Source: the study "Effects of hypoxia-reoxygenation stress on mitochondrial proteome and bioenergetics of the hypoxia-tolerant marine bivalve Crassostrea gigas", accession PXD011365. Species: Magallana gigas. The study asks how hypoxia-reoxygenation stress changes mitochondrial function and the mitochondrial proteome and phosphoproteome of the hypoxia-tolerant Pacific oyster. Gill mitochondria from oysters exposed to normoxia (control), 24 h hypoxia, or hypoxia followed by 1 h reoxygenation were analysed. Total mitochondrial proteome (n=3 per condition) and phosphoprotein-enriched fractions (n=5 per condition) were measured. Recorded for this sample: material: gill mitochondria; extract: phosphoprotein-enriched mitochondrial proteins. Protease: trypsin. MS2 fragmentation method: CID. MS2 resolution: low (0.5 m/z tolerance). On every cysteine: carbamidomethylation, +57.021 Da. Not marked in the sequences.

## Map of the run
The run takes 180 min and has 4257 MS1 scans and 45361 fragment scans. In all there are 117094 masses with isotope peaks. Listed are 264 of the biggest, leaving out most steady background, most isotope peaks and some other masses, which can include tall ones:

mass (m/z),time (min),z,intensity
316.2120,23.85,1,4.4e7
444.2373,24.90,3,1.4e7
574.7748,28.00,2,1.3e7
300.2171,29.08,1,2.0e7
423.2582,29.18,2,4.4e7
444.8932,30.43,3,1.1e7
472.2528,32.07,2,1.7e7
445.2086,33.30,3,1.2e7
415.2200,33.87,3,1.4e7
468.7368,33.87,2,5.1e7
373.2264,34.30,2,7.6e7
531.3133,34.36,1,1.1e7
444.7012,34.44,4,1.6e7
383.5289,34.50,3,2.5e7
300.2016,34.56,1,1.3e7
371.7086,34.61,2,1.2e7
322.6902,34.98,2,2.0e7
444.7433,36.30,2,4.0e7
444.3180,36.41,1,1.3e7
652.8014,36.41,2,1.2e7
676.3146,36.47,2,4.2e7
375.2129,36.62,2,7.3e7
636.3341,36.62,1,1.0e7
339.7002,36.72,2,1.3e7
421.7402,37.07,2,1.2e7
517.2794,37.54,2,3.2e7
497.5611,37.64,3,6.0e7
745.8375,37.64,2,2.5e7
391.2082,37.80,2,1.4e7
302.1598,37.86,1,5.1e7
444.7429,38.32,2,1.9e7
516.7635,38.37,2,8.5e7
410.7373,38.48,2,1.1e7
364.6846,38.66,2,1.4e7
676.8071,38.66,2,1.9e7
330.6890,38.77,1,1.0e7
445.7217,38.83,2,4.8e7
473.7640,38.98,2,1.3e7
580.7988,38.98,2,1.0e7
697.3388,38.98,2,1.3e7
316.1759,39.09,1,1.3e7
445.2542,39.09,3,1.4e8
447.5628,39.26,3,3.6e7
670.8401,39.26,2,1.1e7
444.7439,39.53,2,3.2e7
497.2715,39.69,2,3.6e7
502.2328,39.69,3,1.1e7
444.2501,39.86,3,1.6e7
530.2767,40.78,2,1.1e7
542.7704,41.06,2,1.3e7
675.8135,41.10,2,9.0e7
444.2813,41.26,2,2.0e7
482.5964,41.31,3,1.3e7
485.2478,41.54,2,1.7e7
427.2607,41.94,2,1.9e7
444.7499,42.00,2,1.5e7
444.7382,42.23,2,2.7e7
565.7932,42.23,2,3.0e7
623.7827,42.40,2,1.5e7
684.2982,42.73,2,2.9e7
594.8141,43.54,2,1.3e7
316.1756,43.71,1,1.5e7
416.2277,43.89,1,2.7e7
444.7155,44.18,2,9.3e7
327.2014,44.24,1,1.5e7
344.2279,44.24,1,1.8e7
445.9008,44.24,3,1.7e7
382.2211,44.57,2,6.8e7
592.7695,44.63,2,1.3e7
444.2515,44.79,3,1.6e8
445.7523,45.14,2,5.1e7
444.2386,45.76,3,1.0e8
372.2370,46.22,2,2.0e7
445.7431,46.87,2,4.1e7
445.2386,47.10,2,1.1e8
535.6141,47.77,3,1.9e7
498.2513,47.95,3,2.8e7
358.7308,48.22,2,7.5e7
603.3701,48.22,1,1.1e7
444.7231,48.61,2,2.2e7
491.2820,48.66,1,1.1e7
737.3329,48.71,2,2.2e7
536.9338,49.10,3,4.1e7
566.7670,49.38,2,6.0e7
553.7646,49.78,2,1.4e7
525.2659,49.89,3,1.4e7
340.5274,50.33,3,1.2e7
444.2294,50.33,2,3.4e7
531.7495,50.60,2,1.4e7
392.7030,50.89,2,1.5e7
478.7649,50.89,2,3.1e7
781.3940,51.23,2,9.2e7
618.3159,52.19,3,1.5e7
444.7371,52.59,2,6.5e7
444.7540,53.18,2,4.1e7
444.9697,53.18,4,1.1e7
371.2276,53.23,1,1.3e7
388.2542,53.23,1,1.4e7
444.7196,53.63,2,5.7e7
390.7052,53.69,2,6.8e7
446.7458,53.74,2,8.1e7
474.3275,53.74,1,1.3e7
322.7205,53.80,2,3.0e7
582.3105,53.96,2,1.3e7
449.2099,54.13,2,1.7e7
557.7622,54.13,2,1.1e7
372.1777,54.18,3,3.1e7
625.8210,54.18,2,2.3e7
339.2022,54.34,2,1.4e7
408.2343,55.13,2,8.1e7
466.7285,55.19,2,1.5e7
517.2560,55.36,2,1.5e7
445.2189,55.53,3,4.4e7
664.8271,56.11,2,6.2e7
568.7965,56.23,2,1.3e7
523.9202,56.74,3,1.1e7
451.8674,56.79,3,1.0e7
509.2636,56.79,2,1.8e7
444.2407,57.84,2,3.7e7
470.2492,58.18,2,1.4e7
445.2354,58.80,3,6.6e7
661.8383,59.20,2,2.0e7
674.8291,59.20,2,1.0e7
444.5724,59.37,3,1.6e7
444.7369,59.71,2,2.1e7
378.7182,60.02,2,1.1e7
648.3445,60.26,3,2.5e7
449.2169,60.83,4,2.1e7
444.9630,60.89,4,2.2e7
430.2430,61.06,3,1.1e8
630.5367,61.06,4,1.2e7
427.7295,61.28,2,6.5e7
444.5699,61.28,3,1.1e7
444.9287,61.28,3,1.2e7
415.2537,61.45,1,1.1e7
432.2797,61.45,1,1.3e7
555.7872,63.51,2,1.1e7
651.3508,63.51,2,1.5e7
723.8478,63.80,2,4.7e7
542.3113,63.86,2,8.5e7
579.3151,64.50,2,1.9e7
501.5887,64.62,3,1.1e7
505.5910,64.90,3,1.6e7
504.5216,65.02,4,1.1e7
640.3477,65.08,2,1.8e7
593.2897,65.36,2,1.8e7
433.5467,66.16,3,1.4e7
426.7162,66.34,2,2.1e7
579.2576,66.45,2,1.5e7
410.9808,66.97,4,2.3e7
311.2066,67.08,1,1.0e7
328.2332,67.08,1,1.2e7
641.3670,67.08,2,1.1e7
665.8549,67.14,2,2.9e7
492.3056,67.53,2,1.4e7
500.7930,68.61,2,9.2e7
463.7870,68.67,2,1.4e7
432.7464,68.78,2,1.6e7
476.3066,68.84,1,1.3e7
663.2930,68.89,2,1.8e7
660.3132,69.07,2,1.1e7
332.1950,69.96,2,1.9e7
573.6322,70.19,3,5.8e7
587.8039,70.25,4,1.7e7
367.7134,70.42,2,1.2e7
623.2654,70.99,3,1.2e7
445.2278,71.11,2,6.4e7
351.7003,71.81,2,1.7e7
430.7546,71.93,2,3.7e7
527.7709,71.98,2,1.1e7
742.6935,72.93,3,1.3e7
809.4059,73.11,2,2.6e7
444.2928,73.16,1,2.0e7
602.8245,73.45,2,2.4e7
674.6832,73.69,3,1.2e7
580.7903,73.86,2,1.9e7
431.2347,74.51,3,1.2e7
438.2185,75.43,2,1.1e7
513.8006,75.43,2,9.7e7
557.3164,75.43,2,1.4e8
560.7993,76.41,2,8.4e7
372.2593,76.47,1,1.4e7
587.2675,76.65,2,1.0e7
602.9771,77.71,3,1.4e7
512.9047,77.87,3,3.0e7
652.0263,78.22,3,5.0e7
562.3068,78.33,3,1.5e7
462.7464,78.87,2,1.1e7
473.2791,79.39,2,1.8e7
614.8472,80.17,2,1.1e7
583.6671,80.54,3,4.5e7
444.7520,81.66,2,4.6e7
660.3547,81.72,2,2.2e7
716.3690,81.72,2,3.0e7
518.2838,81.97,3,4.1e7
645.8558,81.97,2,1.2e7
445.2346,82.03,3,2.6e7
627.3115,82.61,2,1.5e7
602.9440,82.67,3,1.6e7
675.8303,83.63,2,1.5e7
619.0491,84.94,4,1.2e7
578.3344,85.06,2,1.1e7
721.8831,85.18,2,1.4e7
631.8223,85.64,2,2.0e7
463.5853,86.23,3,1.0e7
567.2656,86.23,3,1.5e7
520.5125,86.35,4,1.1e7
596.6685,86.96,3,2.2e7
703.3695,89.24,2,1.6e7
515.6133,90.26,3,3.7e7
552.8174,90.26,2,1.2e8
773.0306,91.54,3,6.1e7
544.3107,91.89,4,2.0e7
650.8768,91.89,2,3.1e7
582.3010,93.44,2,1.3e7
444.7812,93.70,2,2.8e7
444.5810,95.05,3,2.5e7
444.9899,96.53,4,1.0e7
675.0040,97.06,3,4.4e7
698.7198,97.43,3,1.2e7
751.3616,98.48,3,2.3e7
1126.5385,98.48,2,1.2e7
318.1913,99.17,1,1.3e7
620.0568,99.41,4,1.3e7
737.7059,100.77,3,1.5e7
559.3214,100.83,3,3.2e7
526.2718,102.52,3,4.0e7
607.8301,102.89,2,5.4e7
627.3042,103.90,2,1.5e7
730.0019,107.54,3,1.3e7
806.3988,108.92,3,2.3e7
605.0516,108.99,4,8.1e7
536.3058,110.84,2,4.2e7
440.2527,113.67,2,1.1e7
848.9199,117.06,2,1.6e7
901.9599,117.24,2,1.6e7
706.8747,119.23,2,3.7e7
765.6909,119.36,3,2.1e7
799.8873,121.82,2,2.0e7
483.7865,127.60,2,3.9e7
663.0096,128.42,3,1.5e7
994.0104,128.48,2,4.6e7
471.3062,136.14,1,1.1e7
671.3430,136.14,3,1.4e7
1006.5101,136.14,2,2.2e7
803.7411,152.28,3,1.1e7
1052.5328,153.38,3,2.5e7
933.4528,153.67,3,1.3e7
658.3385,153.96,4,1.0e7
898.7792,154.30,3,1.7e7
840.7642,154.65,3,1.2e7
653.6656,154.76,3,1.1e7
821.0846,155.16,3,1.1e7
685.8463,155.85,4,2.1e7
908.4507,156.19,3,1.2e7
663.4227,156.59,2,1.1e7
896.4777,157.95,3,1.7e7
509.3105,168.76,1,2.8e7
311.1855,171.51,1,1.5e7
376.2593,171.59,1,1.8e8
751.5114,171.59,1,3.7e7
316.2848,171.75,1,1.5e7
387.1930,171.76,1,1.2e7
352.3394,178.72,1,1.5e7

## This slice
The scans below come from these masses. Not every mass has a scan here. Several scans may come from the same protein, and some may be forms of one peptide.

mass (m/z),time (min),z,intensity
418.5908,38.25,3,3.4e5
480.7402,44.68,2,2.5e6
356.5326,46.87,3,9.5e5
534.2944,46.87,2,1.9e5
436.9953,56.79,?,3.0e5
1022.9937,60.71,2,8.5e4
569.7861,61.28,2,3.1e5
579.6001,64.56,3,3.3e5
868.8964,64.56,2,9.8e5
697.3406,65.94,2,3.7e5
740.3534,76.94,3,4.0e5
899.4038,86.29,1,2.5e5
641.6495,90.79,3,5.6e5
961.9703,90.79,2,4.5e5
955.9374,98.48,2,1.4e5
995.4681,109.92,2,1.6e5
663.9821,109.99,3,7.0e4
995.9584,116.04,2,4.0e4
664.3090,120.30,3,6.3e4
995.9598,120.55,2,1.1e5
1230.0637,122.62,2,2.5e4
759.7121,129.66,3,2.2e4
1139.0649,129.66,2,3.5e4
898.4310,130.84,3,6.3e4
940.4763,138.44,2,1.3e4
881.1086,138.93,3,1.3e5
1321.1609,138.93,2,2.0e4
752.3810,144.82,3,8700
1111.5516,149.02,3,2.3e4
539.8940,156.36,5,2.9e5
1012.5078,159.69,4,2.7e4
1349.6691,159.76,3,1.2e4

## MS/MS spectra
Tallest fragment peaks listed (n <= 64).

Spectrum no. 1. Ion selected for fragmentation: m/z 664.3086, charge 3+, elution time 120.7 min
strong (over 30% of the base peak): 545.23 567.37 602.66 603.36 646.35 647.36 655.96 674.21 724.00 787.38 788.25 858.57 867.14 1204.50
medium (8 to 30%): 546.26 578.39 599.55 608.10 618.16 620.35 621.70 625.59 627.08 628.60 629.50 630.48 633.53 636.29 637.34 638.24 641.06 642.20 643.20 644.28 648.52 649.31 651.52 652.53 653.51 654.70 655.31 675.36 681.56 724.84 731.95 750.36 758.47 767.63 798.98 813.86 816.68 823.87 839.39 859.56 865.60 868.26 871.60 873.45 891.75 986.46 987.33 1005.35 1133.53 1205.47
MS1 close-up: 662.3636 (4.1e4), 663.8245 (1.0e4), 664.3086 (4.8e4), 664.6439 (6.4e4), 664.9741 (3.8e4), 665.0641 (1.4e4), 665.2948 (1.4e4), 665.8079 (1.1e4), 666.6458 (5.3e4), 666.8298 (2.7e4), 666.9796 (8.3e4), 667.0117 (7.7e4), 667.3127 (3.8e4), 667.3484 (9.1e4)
Ranking:
1. VPGSGDPDNFFAIEPTN(+0.98)GR 85%
Protein: Cadherin domain-containing protein (A0A8W8LX26, Magallana gigas)
Explained peaks: y5 = 545.23, b14^2+ = 724.00, b12^2+ = 602.66, b12 = 1204.50, y8 = 858.57, b11^2+ = 567.37, y6 = 674.21, y7 = 787.38, b10 = 986.46, y5 M+1 = 546.26, b12 M+1 = 1205.47, b10 M+1 = 987.33, y6 M+1 = 675.36, y8 M+1 = 859.56, b9 = 839.39, b11 = 1133.53

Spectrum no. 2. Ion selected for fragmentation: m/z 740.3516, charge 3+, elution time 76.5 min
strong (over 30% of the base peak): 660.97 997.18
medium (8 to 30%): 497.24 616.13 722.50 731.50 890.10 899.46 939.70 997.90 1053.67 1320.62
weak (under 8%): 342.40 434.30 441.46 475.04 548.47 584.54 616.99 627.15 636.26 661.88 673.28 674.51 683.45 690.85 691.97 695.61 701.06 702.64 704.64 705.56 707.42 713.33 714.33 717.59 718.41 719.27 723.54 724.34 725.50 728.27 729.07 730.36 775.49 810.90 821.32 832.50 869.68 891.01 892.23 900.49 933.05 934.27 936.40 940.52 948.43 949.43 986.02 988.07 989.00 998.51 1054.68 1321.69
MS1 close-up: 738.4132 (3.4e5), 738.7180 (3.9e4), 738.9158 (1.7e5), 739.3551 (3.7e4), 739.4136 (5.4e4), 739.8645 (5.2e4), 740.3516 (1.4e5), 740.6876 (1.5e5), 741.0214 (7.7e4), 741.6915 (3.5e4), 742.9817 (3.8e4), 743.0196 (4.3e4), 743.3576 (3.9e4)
Ranking:
1. ILDVNDNDPKFPTNSN(+0.98)GETK 75%
2. ILDVNDNDPKFPTN(+0.98)SNGETK 20%
These differ only in where the modification sits.
Protein: Cadherin domain-containing protein (A0A8W8LX26, Magallana gigas)
Explained peaks (best match): y18^2+ = 997.18, y12^2+ = 660.97, y16^2+ = 890.10, b8 = 899.46, y19^2+ = 1053.67, y17^2+ = 939.70, y12 = 1320.62, y14^2+ = 775.49, b8 M+1 = 900.49, y9 = 948.43, y13^2+ = 718.41, y10^2+ = 548.47, y12 M+1 = 1321.69, y9 M+1 = 949.43, y4 = 434.30

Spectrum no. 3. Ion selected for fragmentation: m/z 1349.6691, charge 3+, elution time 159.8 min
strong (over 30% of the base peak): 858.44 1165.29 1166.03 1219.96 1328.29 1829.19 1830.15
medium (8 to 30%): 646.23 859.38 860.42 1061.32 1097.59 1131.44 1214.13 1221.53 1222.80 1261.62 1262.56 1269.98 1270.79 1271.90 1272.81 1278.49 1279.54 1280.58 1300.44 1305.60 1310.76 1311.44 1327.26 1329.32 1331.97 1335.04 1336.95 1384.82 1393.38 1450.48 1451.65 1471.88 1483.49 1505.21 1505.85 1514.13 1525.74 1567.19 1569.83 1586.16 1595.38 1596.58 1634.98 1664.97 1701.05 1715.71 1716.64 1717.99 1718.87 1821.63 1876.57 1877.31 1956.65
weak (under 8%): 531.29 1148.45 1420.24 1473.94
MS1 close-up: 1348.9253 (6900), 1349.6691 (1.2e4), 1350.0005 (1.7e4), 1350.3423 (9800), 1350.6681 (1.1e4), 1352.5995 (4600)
Ranking:
1. FNQPEYLQQIIETIPIYTHVLQVFASDPDDGNNAR via the M+1 peak 75%
Protein: Cadherin domain-containing protein (A0A8W8LX26, Magallana gigas), if the peptide is right
Explained peaks: y21^2+ or b19^2+ = 1165.29, y32^2+ = 1829.19, y8 = 858.44, y32^3+ = 1219.96, y12 = 1278.49, y8 M+1 = 859.38, y25^2+ = 1393.38, y24^2+ = 1336.95, y22^2+ = 1221.53, y14 = 1505.85, y34^3+ = 1300.44, y12 M+1 = 1279.54, b10 = 1261.62, b10 M+1 = 1262.56, y27^2+ = 1514.13, y11 = 1131.44, y6 = 646.23, b14 or y16 = 1717.99, b9 = 1148.45, y5 = 531.29

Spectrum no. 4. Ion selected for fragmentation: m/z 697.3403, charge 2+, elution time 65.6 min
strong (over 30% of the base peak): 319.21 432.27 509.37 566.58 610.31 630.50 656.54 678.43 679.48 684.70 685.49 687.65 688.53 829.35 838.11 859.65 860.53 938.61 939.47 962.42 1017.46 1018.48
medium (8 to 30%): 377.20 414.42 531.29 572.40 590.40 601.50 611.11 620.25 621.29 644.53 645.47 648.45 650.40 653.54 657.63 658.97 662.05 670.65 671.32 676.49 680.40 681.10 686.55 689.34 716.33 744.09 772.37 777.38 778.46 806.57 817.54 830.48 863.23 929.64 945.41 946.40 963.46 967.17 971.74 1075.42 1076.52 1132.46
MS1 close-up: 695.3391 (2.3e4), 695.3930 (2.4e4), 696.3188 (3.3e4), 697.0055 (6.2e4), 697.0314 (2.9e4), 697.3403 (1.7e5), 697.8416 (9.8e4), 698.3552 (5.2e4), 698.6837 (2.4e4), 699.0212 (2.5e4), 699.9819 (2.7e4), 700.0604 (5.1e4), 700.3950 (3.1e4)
Ranking:
1. SSSDPNQFVLSGR 99%
Protein: SHC-transforming protein 1 (CGI_10004053, K1QI67, Magallana gigas)
Explained peaks: y9^2+ = 509.37, y9 = 1017.46, parent-H2O^2+ = 688.53, y4 = 432.27, y6 = 678.43, y11^2+ = 610.31, b9 = 962.42, y9 M+1 = 1018.48, y3 = 319.21, b10 = 1075.42, y5 = 531.29, b8 = 863.23, y10 = 1132.46, b10 M+1 = 1076.52, b9-NH3 = 945.41, b9 M+1 = 963.46, b4 = 377.20, b7 = 716.33, b9-NH3 M+1 = 946.40, y7 = 806.57

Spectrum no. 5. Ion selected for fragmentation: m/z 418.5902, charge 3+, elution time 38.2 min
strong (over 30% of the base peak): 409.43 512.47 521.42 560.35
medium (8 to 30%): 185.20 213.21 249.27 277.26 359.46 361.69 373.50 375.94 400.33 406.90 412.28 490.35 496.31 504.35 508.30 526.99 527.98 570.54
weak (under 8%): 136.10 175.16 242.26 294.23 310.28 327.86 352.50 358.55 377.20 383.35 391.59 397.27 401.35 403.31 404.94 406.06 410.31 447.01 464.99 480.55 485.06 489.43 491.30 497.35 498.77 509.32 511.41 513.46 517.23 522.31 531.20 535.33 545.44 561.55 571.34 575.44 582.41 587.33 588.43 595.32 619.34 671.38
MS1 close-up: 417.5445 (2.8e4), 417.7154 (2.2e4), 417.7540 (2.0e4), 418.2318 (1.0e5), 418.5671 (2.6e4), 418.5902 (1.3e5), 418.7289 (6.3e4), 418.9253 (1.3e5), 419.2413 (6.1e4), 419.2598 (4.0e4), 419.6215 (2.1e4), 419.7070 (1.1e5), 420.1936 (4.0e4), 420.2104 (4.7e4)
Ranking:
1. LVLKQPATEVR 95%
Protein: Cadherin domain-containing protein (A0A8W8LX26, Magallana gigas)
Explained peaks: y9^2+ = 521.42, y9-H2O^2+ = 512.47, y4 = 504.35, b7^2+ = 375.94, b2 = 213.21, a2 = 185.20, y5 = 575.44, y1 = 175.16, b5 = 582.41, y3 = 403.31

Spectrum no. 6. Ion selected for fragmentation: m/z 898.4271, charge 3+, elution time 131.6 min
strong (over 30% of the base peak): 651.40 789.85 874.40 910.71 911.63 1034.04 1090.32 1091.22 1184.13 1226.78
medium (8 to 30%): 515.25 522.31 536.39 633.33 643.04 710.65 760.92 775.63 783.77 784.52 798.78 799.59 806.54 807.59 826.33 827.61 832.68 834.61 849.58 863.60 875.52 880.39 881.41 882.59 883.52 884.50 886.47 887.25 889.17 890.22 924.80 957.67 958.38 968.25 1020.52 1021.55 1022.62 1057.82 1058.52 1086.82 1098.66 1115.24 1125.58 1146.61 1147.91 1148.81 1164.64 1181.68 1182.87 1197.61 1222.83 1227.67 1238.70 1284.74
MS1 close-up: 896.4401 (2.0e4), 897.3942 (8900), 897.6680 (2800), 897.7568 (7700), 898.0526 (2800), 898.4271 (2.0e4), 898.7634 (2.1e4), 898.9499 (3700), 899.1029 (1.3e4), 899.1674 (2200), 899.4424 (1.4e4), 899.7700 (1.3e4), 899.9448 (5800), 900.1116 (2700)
Ranking:
1. LQSADPFDPPLIDPNYLDHPDDAK 90%
Protein: Glucose dehydrogenase [acceptor] (CGI_10020532, K1QZJ5, Magallana gigas)
Explained peaks: y16^2+ = 910.71, y19^2+ = 1090.32, y22^2+ = 1226.78, b8 = 874.40, y20^2+ = 1147.91, y11^2+ = 643.04, b5 = 515.25, y11 = 1284.74, y17^2+ = 968.25, b8 M+1 = 875.52, b22^2+ = 1238.70, b11 = 1181.68

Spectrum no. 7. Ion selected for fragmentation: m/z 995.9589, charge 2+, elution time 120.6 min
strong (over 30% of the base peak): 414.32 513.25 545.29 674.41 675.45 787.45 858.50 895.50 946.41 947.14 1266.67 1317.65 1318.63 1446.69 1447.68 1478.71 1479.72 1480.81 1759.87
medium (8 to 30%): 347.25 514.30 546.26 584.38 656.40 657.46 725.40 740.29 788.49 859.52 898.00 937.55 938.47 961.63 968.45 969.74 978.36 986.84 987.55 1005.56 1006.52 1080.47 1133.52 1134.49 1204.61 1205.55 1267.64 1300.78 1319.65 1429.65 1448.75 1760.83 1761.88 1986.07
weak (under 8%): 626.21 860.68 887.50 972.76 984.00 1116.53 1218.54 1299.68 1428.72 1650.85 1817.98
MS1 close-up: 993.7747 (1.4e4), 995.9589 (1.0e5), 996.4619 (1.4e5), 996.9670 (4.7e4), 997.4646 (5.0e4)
Same neutral mass as scan 1, at another charge and at about the same time. Recurring here: scan 1's b11, b12, y5, y6, y7 and y8.
Ranking:
1. VPGSGDPDNFFAIEPTN(+0.98)GR 98%
Protein: Cadherin domain-containing protein (A0A8W8LX26, Magallana gigas)
Explained peaks: y13 M+1 = 1479.72, y13 = 1478.71, y6 = 674.41, y5 = 545.29, b6 = 513.25, y8 = 858.50, y18^2+ = 946.41, b14 = 1446.69, b13 = 1317.65, b13 M+1 = 1318.63, b14 M+1 = 1447.68, b17 = 1759.87, y7 = 787.45, y11 = 1266.67, y6 M+1 = 675.45, y5 M+1 = 546.26, y9 = 1005.56, b17 M+1 = 1760.83, y6-H2O = 656.40, y11 M+1 = 1267.64, y8 M+1 = 859.52, b8 = 725.40, b11 = 1133.52, parent-H2O^2+ = 986.84, b12 = 1204.61, b6 M+1 = 514.30, y17^2+ = 898.00, y18-H2O^2+ = 937.55, y3 = 347.25, y9 M+1 = 1006.52, b12 M+1 = 1205.55, y6-H2O M+1 = 657.46, b14-NH3 = 1429.65, b11 M+1 = 1134.49, y7 M+1 = 788.49, b10-H2O = 968.45, b13-H2O = 1299.68, b11-NH3 = 1116.53, b14-H2O = 1428.72, y15 = 1650.85

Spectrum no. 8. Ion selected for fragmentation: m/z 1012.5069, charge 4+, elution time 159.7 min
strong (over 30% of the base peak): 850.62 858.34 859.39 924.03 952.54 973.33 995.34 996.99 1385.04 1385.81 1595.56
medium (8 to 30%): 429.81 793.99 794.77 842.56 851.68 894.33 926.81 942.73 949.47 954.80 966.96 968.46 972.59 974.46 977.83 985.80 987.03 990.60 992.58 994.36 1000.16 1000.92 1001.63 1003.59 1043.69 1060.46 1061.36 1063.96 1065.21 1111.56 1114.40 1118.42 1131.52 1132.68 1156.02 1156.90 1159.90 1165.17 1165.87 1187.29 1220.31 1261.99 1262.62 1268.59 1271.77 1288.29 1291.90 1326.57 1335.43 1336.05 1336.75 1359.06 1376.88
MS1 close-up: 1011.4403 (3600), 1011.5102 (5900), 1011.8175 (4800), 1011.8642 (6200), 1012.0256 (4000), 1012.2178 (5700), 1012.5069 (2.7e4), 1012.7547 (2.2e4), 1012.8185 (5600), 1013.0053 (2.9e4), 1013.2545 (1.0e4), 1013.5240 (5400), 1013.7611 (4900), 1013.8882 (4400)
Ranking:
1. FNQPEYLQQIIETIPIYTHVLQVFASDPDDGNNAR via the M+1 peak 65%
2. FN(+0.98)QPEYLQQIIETIPIYTHVLQVFASDPDDGNNAR 10%
The extra dalton could be deamidation or an isotope peak.
Protein: Cadherin domain-containing protein (A0A8W8LX26, Magallana gigas), if the peptide is right
Explained peaks (best match): y8 = 858.34, y8 M+1 = 859.39, b23^2+ = 1385.04, y9 = 973.33, y10 = 1060.46, b22^2+ = 1335.43, y21^2+ or b19^2+ = 1165.17, y24^2+ = 1336.75, y26^3+ = 966.96, y11 = 1131.52, y9 M+1 = 974.46, y8^2+ = 429.81, y11 M+1 = 1132.68, y11-NH3 = 1114.40

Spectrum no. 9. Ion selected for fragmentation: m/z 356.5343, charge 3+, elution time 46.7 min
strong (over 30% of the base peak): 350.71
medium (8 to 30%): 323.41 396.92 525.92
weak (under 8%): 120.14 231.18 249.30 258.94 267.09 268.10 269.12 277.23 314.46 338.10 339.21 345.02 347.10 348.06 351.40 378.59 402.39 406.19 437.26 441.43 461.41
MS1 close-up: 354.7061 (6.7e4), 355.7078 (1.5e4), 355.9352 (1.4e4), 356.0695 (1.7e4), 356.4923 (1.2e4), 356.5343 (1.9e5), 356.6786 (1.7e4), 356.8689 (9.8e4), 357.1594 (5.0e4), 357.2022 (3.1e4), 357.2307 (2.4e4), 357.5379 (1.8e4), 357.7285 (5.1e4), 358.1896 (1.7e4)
Ranking:
1. QFFEQIKK 95%
Protein: Cadherin domain-containing protein (A0A8W8LX26, Magallana gigas)
Explained peaks: parent-H2O^3+ = 350.71, y6^2+ = 396.92, y5^2+ = 323.41

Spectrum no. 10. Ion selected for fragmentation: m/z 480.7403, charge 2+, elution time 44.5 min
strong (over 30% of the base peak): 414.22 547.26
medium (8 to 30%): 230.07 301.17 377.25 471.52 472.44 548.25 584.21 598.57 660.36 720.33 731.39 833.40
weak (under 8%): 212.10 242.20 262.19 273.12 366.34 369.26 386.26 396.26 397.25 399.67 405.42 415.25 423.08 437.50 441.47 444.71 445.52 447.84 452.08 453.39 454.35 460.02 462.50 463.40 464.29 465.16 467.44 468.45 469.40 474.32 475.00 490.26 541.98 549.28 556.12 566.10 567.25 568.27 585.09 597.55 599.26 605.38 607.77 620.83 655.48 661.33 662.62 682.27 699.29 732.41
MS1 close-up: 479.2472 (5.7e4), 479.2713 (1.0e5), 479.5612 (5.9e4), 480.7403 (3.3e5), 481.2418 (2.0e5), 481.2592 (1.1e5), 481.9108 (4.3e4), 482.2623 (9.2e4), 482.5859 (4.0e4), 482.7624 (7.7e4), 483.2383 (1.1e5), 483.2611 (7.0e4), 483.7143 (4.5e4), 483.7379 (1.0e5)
Ranking:
1. DNAIGIDSR 99%
Protein: Cadherin domain-containing protein (A0A8W8LX26, Magallana gigas)
Explained peaks: y5 = 547.26, b4 = 414.22, parent-H2O^2+ = 471.52, y6 = 660.36, b3 = 301.17, y3 = 377.25, y7 = 731.39, b2 = 230.07, y5 M+1 = 548.25, b6 = 584.21, b6-NH3 = 567.25, y4 = 490.26, b4-NH3 = 397.25, y6 M+1 = 661.33, y2 = 262.19, b4 M+1 = 415.25, b4-H2O = 396.26, y7 M+1 = 732.41, y7^2+ = 366.34, b2-H2O = 212.10, b7 = 699.29, b6-NH3 M+1 = 568.27, b6 M+1 = 585.09

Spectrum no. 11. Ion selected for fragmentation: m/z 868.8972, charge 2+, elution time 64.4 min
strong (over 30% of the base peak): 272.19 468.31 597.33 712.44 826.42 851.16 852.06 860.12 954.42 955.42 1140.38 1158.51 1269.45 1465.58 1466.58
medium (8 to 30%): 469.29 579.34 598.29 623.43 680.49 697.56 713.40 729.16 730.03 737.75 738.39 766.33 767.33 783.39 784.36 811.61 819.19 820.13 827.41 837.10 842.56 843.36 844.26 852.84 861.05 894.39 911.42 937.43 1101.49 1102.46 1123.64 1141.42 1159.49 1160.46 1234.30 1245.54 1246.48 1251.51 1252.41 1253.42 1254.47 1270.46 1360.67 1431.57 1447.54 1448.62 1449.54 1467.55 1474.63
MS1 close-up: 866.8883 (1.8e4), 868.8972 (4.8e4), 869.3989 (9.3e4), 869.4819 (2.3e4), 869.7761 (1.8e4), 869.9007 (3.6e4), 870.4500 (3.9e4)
Ranking:
1. VYDNSGFQNDEPVPR 99%
Protein: a variant or close relative of Cadherin domain-containing protein (A0A8W8LX26, Magallana gigas)
Explained peaks: parent-H2O^2+ = 860.12, y4 = 468.31, y8 = 954.42, b13 = 1465.58, y7 = 826.42, y5 = 597.33, y10 = 1158.51, b10 = 1140.38, y2 = 272.19, b13 M+1 = 1466.58, b11 = 1269.45, y8 M+1 = 955.42, y6 = 712.44, b13-NH3 = 1448.62, y7 M+1 = 827.41, b7-NH3 = 766.33, y10 M+1 = 1159.49, b11-NH3 = 1252.41, y11 = 1245.54, b10 M+1 = 1141.42, y4 M+1 = 469.29, b11 M+1 = 1270.46, b5 or y5-H2O = 579.34, b13-NH3 M+1 = 1449.54, y11 M+1 = 1246.48, b8-NH3 = 894.39, b11-NH3 M+1 = 1253.42, y9 = 1101.49, y5 M+1 = 598.29, y9 M+1 = 1102.46, y13^2+ = 737.75, y13 = 1474.63, b7-NH3 M+1 = 767.33, y6 M+1 = 713.40, b7 = 783.39, b8 = 911.42, y12^2+ = 680.49, y11^2+ = 623.43, b13-H2O = 1447.54, y8-NH3 = 937.43, b11-H2O = 1251.51

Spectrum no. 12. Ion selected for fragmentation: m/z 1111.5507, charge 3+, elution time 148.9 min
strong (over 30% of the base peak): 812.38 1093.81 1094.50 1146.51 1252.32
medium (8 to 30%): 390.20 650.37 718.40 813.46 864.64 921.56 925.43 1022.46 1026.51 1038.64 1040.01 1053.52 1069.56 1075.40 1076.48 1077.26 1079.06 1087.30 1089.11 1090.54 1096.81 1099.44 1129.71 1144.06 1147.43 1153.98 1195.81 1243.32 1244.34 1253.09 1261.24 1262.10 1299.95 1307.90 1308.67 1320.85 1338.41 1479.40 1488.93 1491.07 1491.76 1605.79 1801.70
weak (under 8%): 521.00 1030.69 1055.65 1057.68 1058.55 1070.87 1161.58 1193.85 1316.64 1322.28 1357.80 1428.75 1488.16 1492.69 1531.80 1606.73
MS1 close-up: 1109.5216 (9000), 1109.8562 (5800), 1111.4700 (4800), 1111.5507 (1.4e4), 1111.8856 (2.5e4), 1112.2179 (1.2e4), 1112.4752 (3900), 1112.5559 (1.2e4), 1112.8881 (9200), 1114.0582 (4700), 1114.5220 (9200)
Ranking: none found

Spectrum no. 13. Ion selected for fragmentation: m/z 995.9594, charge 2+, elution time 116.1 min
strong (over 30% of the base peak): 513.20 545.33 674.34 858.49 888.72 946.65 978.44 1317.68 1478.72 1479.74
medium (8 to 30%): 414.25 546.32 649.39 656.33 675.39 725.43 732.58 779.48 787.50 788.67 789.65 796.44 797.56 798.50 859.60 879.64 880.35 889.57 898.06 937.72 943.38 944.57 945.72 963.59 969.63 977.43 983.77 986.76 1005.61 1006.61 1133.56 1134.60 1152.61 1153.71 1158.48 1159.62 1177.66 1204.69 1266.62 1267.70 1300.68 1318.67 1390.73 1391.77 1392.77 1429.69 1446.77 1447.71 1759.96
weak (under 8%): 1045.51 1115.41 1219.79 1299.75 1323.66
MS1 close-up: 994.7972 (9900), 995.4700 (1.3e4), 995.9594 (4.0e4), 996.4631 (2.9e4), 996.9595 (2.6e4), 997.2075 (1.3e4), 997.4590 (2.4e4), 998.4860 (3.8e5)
Same neutral mass as scan 1, at another charge, but 5 min earlier. The peaks in common include scan 1's b11, b12, y5, y6, y7 and y8.
Ranking:
1. VPGSGDPDNFFAIEPTN(+0.98)GR 95%
Protein: Cadherin domain-containing protein (A0A8W8LX26, Magallana gigas)
Explained peaks: y13 = 1478.72, y18^2+ = 946.65, y5 = 545.33, y6 = 674.34, y13 M+1 = 1479.74, y8 = 858.49, b6 = 513.20, b13 = 1317.68, b14 = 1446.77, y11 = 1266.62, y9 = 1005.61, y7 = 787.50, y6 M+1 = 675.39, b14 M+1 = 1447.71, y8 M+1 = 859.60, b8 = 725.43, y10 = 1152.61, b13 M+1 = 1318.67, y11 M+1 = 1267.70, b17 = 1759.96, y7 M+1 = 788.67, y17^2+ = 898.06, b12 = 1204.69, y5 M+1 = 546.32, y6-H2O = 656.33, y10-H2O = 1134.60, y10 M+1 = 1153.71, b11 = 1133.56, b13-NH3 = 1300.68, b14-NH3 = 1429.69, y9 M+1 = 1006.61, b11-H2O = 1115.41, b13-H2O = 1299.75

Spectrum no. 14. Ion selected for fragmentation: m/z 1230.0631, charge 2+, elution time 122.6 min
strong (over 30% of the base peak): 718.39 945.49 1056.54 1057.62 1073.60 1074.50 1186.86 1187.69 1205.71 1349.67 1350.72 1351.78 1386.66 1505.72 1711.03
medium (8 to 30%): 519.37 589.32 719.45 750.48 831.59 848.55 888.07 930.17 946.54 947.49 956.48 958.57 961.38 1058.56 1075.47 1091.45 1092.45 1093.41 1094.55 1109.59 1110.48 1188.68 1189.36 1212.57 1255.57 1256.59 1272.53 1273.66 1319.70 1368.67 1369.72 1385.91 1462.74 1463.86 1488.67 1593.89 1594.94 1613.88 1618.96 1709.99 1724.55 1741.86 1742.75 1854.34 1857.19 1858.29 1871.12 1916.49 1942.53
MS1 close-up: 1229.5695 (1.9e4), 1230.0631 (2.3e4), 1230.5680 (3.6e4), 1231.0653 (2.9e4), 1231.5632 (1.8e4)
Ranking:
1. SAN(+0.98)SDQFDMLYIQNIEAGNAEK 25%
2. SANSDQFDMLYIQ(+0.98)NIEAGNAEK 25%
3. SANSDQ(+0.98)FDMLYIQNIEAGNAEK 20%
4. SANSDQFDMLYIQN(+0.98)IEAGNAEK 15%
Protein: Cadherin domain-containing protein (A0A8W8LX26, Magallana gigas)
Explained peaks (best match): y12 = 1349.67, y10 = 1073.60, y10-NH3 = 1056.54, y7 = 718.39, y11 or y21^2+ = 1186.86, y9 = 945.49, b12 = 1386.66, y10-NH3 M+1 = 1057.62, b10-H2O = 1092.45, y8 = 831.59, b10 = 1110.48, b11-H2O = 1255.57, b15 M+1 = 1742.75, b15 = 1741.86, y13 = 1462.74, y7 M+1 = 719.45, b12-H2O = 1368.67, y6 = 589.32, b11 = 1273.66, b12-H2O M+1 = 1369.72, y14 = 1593.89

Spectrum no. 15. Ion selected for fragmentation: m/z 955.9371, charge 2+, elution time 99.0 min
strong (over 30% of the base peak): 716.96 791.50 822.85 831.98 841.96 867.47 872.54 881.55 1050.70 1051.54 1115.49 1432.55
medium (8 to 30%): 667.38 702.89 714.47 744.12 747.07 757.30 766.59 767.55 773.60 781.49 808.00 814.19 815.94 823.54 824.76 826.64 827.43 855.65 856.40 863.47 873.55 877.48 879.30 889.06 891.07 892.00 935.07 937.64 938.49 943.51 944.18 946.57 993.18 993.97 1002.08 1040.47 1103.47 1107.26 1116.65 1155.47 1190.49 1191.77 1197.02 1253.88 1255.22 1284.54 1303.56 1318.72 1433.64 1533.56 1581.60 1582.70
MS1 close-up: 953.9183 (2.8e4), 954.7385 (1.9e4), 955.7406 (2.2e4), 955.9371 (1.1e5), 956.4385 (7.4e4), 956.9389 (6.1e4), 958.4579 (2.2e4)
Ranking:
1. LSEPAEEDYRIETEVM 99%
Protein: Cadherin domain-containing protein (A0A8W8LX26, Magallana gigas)
Explained peaks: y13^2+ = 791.50, b15^2+ = 881.55, b14^2+ = 831.98, b12^2+ = 716.96, b12 = 1432.55, b10 = 1190.49, y13 = 1581.60, b11 = 1303.56, y10 = 1284.54, y8 = 1040.47, y7 = 877.48, b12 M+1 = 1433.64, y13 M+1 = 1582.70, y9 = 1155.47, b13 = 1533.56

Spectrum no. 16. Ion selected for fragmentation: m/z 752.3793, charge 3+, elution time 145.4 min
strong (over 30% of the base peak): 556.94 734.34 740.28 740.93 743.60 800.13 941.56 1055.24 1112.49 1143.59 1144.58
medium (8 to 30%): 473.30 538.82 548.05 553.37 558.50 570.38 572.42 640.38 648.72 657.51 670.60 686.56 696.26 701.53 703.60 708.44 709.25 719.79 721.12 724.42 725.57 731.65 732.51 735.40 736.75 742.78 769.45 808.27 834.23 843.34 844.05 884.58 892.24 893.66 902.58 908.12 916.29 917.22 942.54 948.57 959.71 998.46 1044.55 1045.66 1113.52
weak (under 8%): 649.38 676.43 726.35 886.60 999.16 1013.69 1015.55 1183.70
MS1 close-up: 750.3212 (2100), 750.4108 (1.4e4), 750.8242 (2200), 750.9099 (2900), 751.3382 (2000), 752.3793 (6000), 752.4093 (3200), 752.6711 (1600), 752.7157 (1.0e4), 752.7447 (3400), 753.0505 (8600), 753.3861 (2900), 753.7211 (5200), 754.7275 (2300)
Ranking:
1. IFVIDINDNVPVFESTNYR 99%
Protein: Cadherin domain-containing protein (A0A8W8LX26, Magallana gigas)
Explained peaks: y9^2+ = 556.94, b10 = 1143.59, y9 = 1112.49, b13^2+ = 743.60, b10 M+1 = 1144.58, y7 = 916.29, b10^2+ = 572.42, y9 M+1 = 1113.52, y5 = 640.38, y8-NH3 or y17^2+ = 998.46, b9 = 1044.55, b17^2+ = 959.71, y7 M+1 = 917.22, y12^2+ = 721.12, b6 = 701.53, y4 = 553.37, b9 M+1 = 1045.66, b4 = 473.30, y15^2+ = 892.24, y16^2+ = 948.57, b16^2+ = 902.58, b12^2+ = 670.60, y8 = 1015.55

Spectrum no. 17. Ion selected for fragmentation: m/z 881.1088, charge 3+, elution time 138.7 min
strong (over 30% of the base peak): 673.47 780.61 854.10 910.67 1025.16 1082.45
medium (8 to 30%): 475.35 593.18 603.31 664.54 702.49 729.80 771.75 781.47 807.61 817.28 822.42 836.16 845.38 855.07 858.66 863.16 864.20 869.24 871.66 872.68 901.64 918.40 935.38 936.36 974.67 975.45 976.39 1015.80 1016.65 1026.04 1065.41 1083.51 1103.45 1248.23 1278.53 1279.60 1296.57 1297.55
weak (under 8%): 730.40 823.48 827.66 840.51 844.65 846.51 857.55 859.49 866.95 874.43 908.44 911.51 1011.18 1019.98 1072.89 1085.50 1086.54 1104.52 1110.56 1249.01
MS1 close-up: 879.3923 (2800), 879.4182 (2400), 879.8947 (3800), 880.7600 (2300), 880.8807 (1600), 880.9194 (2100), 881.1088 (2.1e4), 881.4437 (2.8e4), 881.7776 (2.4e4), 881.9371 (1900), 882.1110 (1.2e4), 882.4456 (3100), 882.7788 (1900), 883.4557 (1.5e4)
Ranking:
1. SNYDITQLFTINQQTGDVQTNIK 99%
Protein: Cadherin domain-containing protein (A0A8W8LX26, Magallana gigas)
Explained peaks: y14^2+ = 780.61, y15^2+ = 854.10, y18^2+ = 1025.16, y12^2+ = 673.47, b9 = 1082.45, y16^2+ = 910.67, b8 = 935.38, y9 = 975.45, b5 = 593.18, b9 M+1 = 1083.51, b11 = 1296.57, y17^2+ = 974.67, y4 = 475.35, b11 M+1 = 1297.55, b9-NH3 = 1065.41, b8 M+1 = 936.36, b11-NH3 = 1279.60, y10 = 1103.45, b22^2+ = 1248.23, y6 = 702.49, b7 = 822.42, y13^2+ = 729.80, y9 M+1 = 976.39, y5 = 603.31, b11-H2O = 1278.53, b8-NH3 = 918.40, y7 = 817.28, y8 = 874.43, b18^2+ = 1019.98, y10 M+1 = 1104.52, y10-NH3 = 1086.54, b7 M+1 = 823.48, y10-H2O = 1085.50

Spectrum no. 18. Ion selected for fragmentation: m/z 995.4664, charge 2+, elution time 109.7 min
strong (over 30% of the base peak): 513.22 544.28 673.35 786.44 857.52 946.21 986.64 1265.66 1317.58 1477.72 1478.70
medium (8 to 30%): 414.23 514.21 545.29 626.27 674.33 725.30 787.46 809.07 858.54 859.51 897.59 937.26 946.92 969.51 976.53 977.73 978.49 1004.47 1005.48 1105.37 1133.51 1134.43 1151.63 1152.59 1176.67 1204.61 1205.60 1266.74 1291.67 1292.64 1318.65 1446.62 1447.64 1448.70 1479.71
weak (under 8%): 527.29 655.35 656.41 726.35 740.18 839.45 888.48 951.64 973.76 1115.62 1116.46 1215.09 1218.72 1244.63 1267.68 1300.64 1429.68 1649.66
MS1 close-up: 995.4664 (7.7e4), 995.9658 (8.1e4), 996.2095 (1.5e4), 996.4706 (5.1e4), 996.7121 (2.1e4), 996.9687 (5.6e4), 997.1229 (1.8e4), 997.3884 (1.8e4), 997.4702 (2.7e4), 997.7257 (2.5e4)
Compared with scan 7, the neutral mass is about 0.98 Da lighter. Shared peaks include that scan's b6, b8, b11, b12, b13, b14, y17^2+ and y18^2+.
Ranking:
1. VPGSGDPDNFFAIEPTNGR 99%
Protein: Cadherin domain-containing protein (A0A8W8LX26, Magallana gigas)
Explained peaks: y5 = 544.28, y18^2+ = 946.21, y6 = 673.35, y13 = 1477.72, y13 M+1 = 1478.70, y8 = 857.52, b13 = 1317.58, b6 = 513.22, parent-H2O^2+ = 986.64, y11 = 1265.66, y7 = 786.44, b14 = 1446.62, y5 M+1 = 545.29, b14 M+1 = 1447.64, y8 M+1 = 858.54, b13 M+1 = 1318.65, y6 M+1 = 674.33, b8 = 725.30, y9 = 1004.47, y11 M+1 = 1266.74, y10 = 1151.63, b12 = 1204.61, y9 M+1 = 1005.48, b6 M+1 = 514.21, y7 M+1 = 787.46, y17^2+ = 897.59, b11 = 1133.51, y10 M+1 = 1152.59, b12 M+1 = 1205.60, b13-NH3 = 1300.64, y6-H2O = 655.35, b14-NH3 = 1429.68, y17-H2O^2+ = 888.48, y5-NH3 = 527.29, b11-H2O = 1115.62, b8 M+1 = 726.35, y15 = 1649.66

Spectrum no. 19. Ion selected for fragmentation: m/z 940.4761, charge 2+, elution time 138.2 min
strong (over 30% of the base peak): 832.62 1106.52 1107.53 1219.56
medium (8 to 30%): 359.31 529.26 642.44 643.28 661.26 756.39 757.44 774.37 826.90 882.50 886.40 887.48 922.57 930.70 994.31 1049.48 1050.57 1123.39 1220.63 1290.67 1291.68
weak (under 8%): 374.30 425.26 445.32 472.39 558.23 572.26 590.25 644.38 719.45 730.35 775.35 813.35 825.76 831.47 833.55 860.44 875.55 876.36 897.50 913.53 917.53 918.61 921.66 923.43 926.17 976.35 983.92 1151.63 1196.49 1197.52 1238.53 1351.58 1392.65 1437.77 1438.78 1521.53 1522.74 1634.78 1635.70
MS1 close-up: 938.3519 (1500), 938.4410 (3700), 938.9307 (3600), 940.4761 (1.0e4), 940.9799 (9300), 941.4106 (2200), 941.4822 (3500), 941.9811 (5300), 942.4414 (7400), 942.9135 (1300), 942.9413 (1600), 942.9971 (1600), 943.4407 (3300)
Ranking:
1. ESPEFALGYEDLGIIAR 99%
Protein: Cadherin domain-containing protein (A0A8W8LX26, Magallana gigas)
Explained peaks: y10 = 1106.52, y15^2+ = 832.62, y10 M+1 = 1107.53, y11 = 1219.56, y8 = 886.40, y9 = 1049.48, b7 = 774.37, y11 M+1 = 1220.63, y12 = 1290.67, b6-H2O = 643.28, y7 = 757.44, b7-H2O = 756.39, y5 = 529.26, y6 = 642.44, y8 M+1 = 887.48, y12 M+1 = 1291.68, b9 = 994.31, y3 = 359.31, y9 M+1 = 1050.57, b6 = 661.26, b10 = 1123.39, b8-H2O = 813.35, b6-H2O M+1 = 644.38, b5-H2O = 572.26, b11 = 1238.53, b14 = 1521.53, b9-H2O = 976.35, b7 M+1 = 775.35, b8 = 831.47, b12 = 1351.58, y13 = 1437.77, b4-H2O = 425.26, y4 = 472.39, y13^2+ = 719.45, b15 = 1634.78, b5 = 590.25

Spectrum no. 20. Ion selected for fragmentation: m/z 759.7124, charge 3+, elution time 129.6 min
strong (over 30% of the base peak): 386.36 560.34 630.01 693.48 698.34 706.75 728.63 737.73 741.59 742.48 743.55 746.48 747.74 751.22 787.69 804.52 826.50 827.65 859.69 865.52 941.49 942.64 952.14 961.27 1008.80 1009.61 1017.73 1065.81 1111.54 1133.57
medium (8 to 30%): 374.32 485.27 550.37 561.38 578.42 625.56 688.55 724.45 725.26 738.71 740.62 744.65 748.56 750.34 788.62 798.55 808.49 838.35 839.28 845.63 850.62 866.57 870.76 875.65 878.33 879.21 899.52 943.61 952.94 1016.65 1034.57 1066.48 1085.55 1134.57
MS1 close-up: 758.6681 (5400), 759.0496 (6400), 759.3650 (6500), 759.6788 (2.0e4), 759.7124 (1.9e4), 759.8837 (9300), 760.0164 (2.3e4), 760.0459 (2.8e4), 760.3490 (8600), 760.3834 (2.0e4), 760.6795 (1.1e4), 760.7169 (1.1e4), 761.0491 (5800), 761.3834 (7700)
Ranking:
1. SGVLYNAVLMNSYGGQTFDLK 90%
Protein: Cadherin domain-containing protein (A0A8W8LX26, Magallana gigas)
Explained peaks: y13^2+ = 737.73, y8 = 865.52, b18^2+ = 952.14, y18^2+ = 1017.73, b13^2+ = 706.75, y6 = 751.22, y17^2+ = 961.27, b8 = 804.52, y8 M+1 = 866.57, b17^2+ = 878.33, y7 = 808.49, b12^2+ = 625.56, b9-H2O = 899.52

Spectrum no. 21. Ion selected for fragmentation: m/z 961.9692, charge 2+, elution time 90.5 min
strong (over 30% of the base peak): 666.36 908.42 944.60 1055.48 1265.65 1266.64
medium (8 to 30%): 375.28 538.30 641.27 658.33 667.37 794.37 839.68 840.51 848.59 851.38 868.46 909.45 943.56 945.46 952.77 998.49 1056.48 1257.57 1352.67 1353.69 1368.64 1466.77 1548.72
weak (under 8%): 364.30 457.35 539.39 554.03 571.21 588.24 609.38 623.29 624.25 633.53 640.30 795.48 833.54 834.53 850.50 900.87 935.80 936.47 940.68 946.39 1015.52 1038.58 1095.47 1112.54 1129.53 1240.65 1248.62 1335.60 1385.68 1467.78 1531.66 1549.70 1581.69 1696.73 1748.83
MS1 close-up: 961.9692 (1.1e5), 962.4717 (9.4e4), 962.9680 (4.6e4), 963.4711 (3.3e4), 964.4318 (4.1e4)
Ranking:
1. NINDNSPIFNQGAYTVR 99%
Protein: Cadherin domain-containing protein (A0A8W8LX26, Magallana gigas)
Explained peaks: y11 = 1265.65, y9 = 1055.48, y11 M+1 = 1266.64, y8 = 908.42, y6 = 666.36, y15^2+ = 848.59, b6 = 658.33, y4 = 538.30, y12 = 1352.67, y7 = 794.37, y9 M+1 = 1056.48, b8-NH3 = 851.38, b6-NH3 = 641.27, y8 M+1 = 909.45, y12 M+1 = 1353.69, y15-H2O^2+ = 839.68, b11 = 1257.57, b8 = 868.46, y6 M+1 = 667.37, y3 = 375.28, y13 = 1466.77, b13-NH3 = 1368.64, b14 = 1548.72, b9-NH3 = 998.49, parent-H2O^2+ = 952.77, y14 = 1581.69, y13 M+1 = 1467.78, b11-NH3 = 1240.65, b9 = 1015.52, y5 = 609.38, b8-H2O = 850.50, y9-NH3 = 1038.58, b14-NH3 = 1531.66, b5 = 571.21, y7 M+1 = 795.48, b6-H2O = 640.30, b13 = 1385.68, b4 = 457.35, b14 M+1 = 1549.70, b10 = 1129.53, y11^2+ = 633.53, b16 = 1748.83, b10-NH3 = 1112.54, y11-NH3 = 1248.62, y12-NH3 = 1335.60, y4 M+1 = 539.39

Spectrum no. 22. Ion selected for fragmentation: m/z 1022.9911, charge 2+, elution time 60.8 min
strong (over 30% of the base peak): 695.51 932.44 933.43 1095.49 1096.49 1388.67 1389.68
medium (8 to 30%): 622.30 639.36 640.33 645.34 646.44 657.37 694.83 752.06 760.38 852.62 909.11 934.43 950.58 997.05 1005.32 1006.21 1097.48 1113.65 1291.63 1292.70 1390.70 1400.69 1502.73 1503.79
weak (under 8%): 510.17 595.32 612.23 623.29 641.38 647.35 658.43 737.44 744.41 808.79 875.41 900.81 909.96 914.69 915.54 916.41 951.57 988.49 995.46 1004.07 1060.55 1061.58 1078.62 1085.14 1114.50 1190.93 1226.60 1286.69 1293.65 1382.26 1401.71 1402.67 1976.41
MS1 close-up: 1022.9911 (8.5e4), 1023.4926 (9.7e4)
Ranking:
1. EVISNNPPVYGDDPQTTAK 99%
Protein: a variant or close relative of Cadherin domain-containing protein (A0A8W8LX26, Magallana gigas)
Explained peaks: y13 = 1388.67, y13 M+1 = 1389.68, y9 = 932.44, y10 = 1095.49, y10 M+1 = 1096.49, y9 M+1 = 933.43, y6 = 645.34, y13^2+ = 694.83, y16^2+ = 852.62, b6 = 657.37, y17^2+ = 909.11, y12 = 1291.63, y12 M+1 = 1292.70, b6-NH3 = 640.33, y14 = 1502.73, y14^2+ = 752.06, y7 = 760.38, b6-H2O = 639.36, y14 M+1 = 1503.79, b13 = 1400.69, b10 = 1113.65, b9 = 950.58, y9-NH3 = 915.54, y15^2+ = 808.79, b13 M+1 = 1401.71, y8 = 875.41, b10 M+1 = 1114.50, b6 M+1 = 658.43, b6-NH3 M+1 = 641.38, b7-NH3 = 737.44, y10-NH3 = 1078.62

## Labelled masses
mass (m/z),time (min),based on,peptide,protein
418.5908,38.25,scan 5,LVLKQPATEVR,Cadherin domain-containing protein (A0A8W8LX26)
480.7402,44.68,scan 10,DNAIGIDSR,Cadherin domain-containing protein (A0A8W8LX26)
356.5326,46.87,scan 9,QFFEQIKK,Cadherin domain-containing protein (A0A8W8LX26)
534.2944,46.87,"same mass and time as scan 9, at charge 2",QFFEQIKK,Cadherin domain-containing protein (A0A8W8LX26)
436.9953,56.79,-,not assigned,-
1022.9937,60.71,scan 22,EVISNNPPVYGDDPQTTAK,a variant or close relative of Cadherin domain-containing protein (A0A8W8LX26)
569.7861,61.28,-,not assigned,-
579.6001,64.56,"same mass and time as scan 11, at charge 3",VYDNSGFQNDEPVPR,a variant or close relative of Cadherin domain-containing protein (A0A8W8LX26)
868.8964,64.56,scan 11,VYDNSGFQNDEPVPR,a variant or close relative of Cadherin domain-containing protein (A0A8W8LX26)
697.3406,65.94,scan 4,SSSDPNQFVLSGR,SHC-transforming protein 1 (K1QI67)
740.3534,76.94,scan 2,ILDVNDNDPKFPTNSN(+0.98)GETK (site uncertain),Cadherin domain-containing protein (A0A8W8LX26)
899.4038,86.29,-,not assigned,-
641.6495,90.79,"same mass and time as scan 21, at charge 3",NINDNSPIFNQGAYTVR,Cadherin domain-containing protein (A0A8W8LX26)
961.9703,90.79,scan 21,NINDNSPIFNQGAYTVR,Cadherin domain-containing protein (A0A8W8LX26)
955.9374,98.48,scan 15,LSEPAEEDYRIETEVM,Cadherin domain-containing protein (A0A8W8LX26)
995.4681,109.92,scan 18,VPGSGDPDNFFAIEPTNGR,Cadherin domain-containing protein (A0A8W8LX26)
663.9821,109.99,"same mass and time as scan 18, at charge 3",VPGSGDPDNFFAIEPTNGR,Cadherin domain-containing protein (A0A8W8LX26)
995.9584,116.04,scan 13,VPGSGDPDNFFAIEPTN(+0.98)GR,Cadherin domain-containing protein (A0A8W8LX26)
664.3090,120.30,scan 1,VPGSGDPDNFFAIEPTN(+0.98)GR,Cadherin domain-containing protein (A0A8W8LX26)
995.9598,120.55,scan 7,VPGSGDPDNFFAIEPTN(+0.98)GR,Cadherin domain-containing protein (A0A8W8LX26)
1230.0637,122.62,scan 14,SAN(+0.98)SDQFDMLYIQNIEAGNAEK (uncertain),Cadherin domain-containing protein (A0A8W8LX26)
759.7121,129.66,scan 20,SGVLYNAVLMNSYGGQTFDLK,Cadherin domain-containing protein (A0A8W8LX26)
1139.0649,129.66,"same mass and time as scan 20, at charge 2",SGVLYNAVLMNSYGGQTFDLK,Cadherin domain-containing protein (A0A8W8LX26)
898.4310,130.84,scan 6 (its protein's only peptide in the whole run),LQSADPFDPPLIDPNYLDHPDDAK,Glucose dehydrogenase [acceptor] (K1QZJ5) (rests on one peptide)
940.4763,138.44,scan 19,ESPEFALGYEDLGIIAR,Cadherin domain-containing protein (A0A8W8LX26)
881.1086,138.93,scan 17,SNYDITQLFTINQQTGDVQTNIK,Cadherin domain-containing protein (A0A8W8LX26)
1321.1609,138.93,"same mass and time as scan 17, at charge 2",SNYDITQLFTINQQTGDVQTNIK,Cadherin domain-containing protein (A0A8W8LX26)
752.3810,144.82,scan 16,IFVIDINDNVPVFESTNYR,Cadherin domain-containing protein (A0A8W8LX26)
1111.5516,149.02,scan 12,not assigned,-
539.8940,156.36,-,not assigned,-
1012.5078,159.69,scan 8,FNQPEYLQQIIETIPIYTHVLQVFASDPDDGNNAR via the M+1 peak (uncertain),"Cadherin domain-containing protein (A0A8W8LX26), if the peptide is right"
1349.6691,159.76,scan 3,FNQPEYLQQIIETIPIYTHVLQVFASDPDDGNNAR via the M+1 peak (uncertain),"Cadherin domain-containing protein (A0A8W8LX26), if the peptide is right"

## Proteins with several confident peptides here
- Scans 1, 2, 5, 7, 9, 10, 11, 13, 14, 15, 16, 17, 18, 19, 20, 21 and 22: 14 peptides of Cadherin domain-containing protein (A0A8W8LX26, Magallana gigas) or of its close relatives. Scans 3 and 8 may belong here too.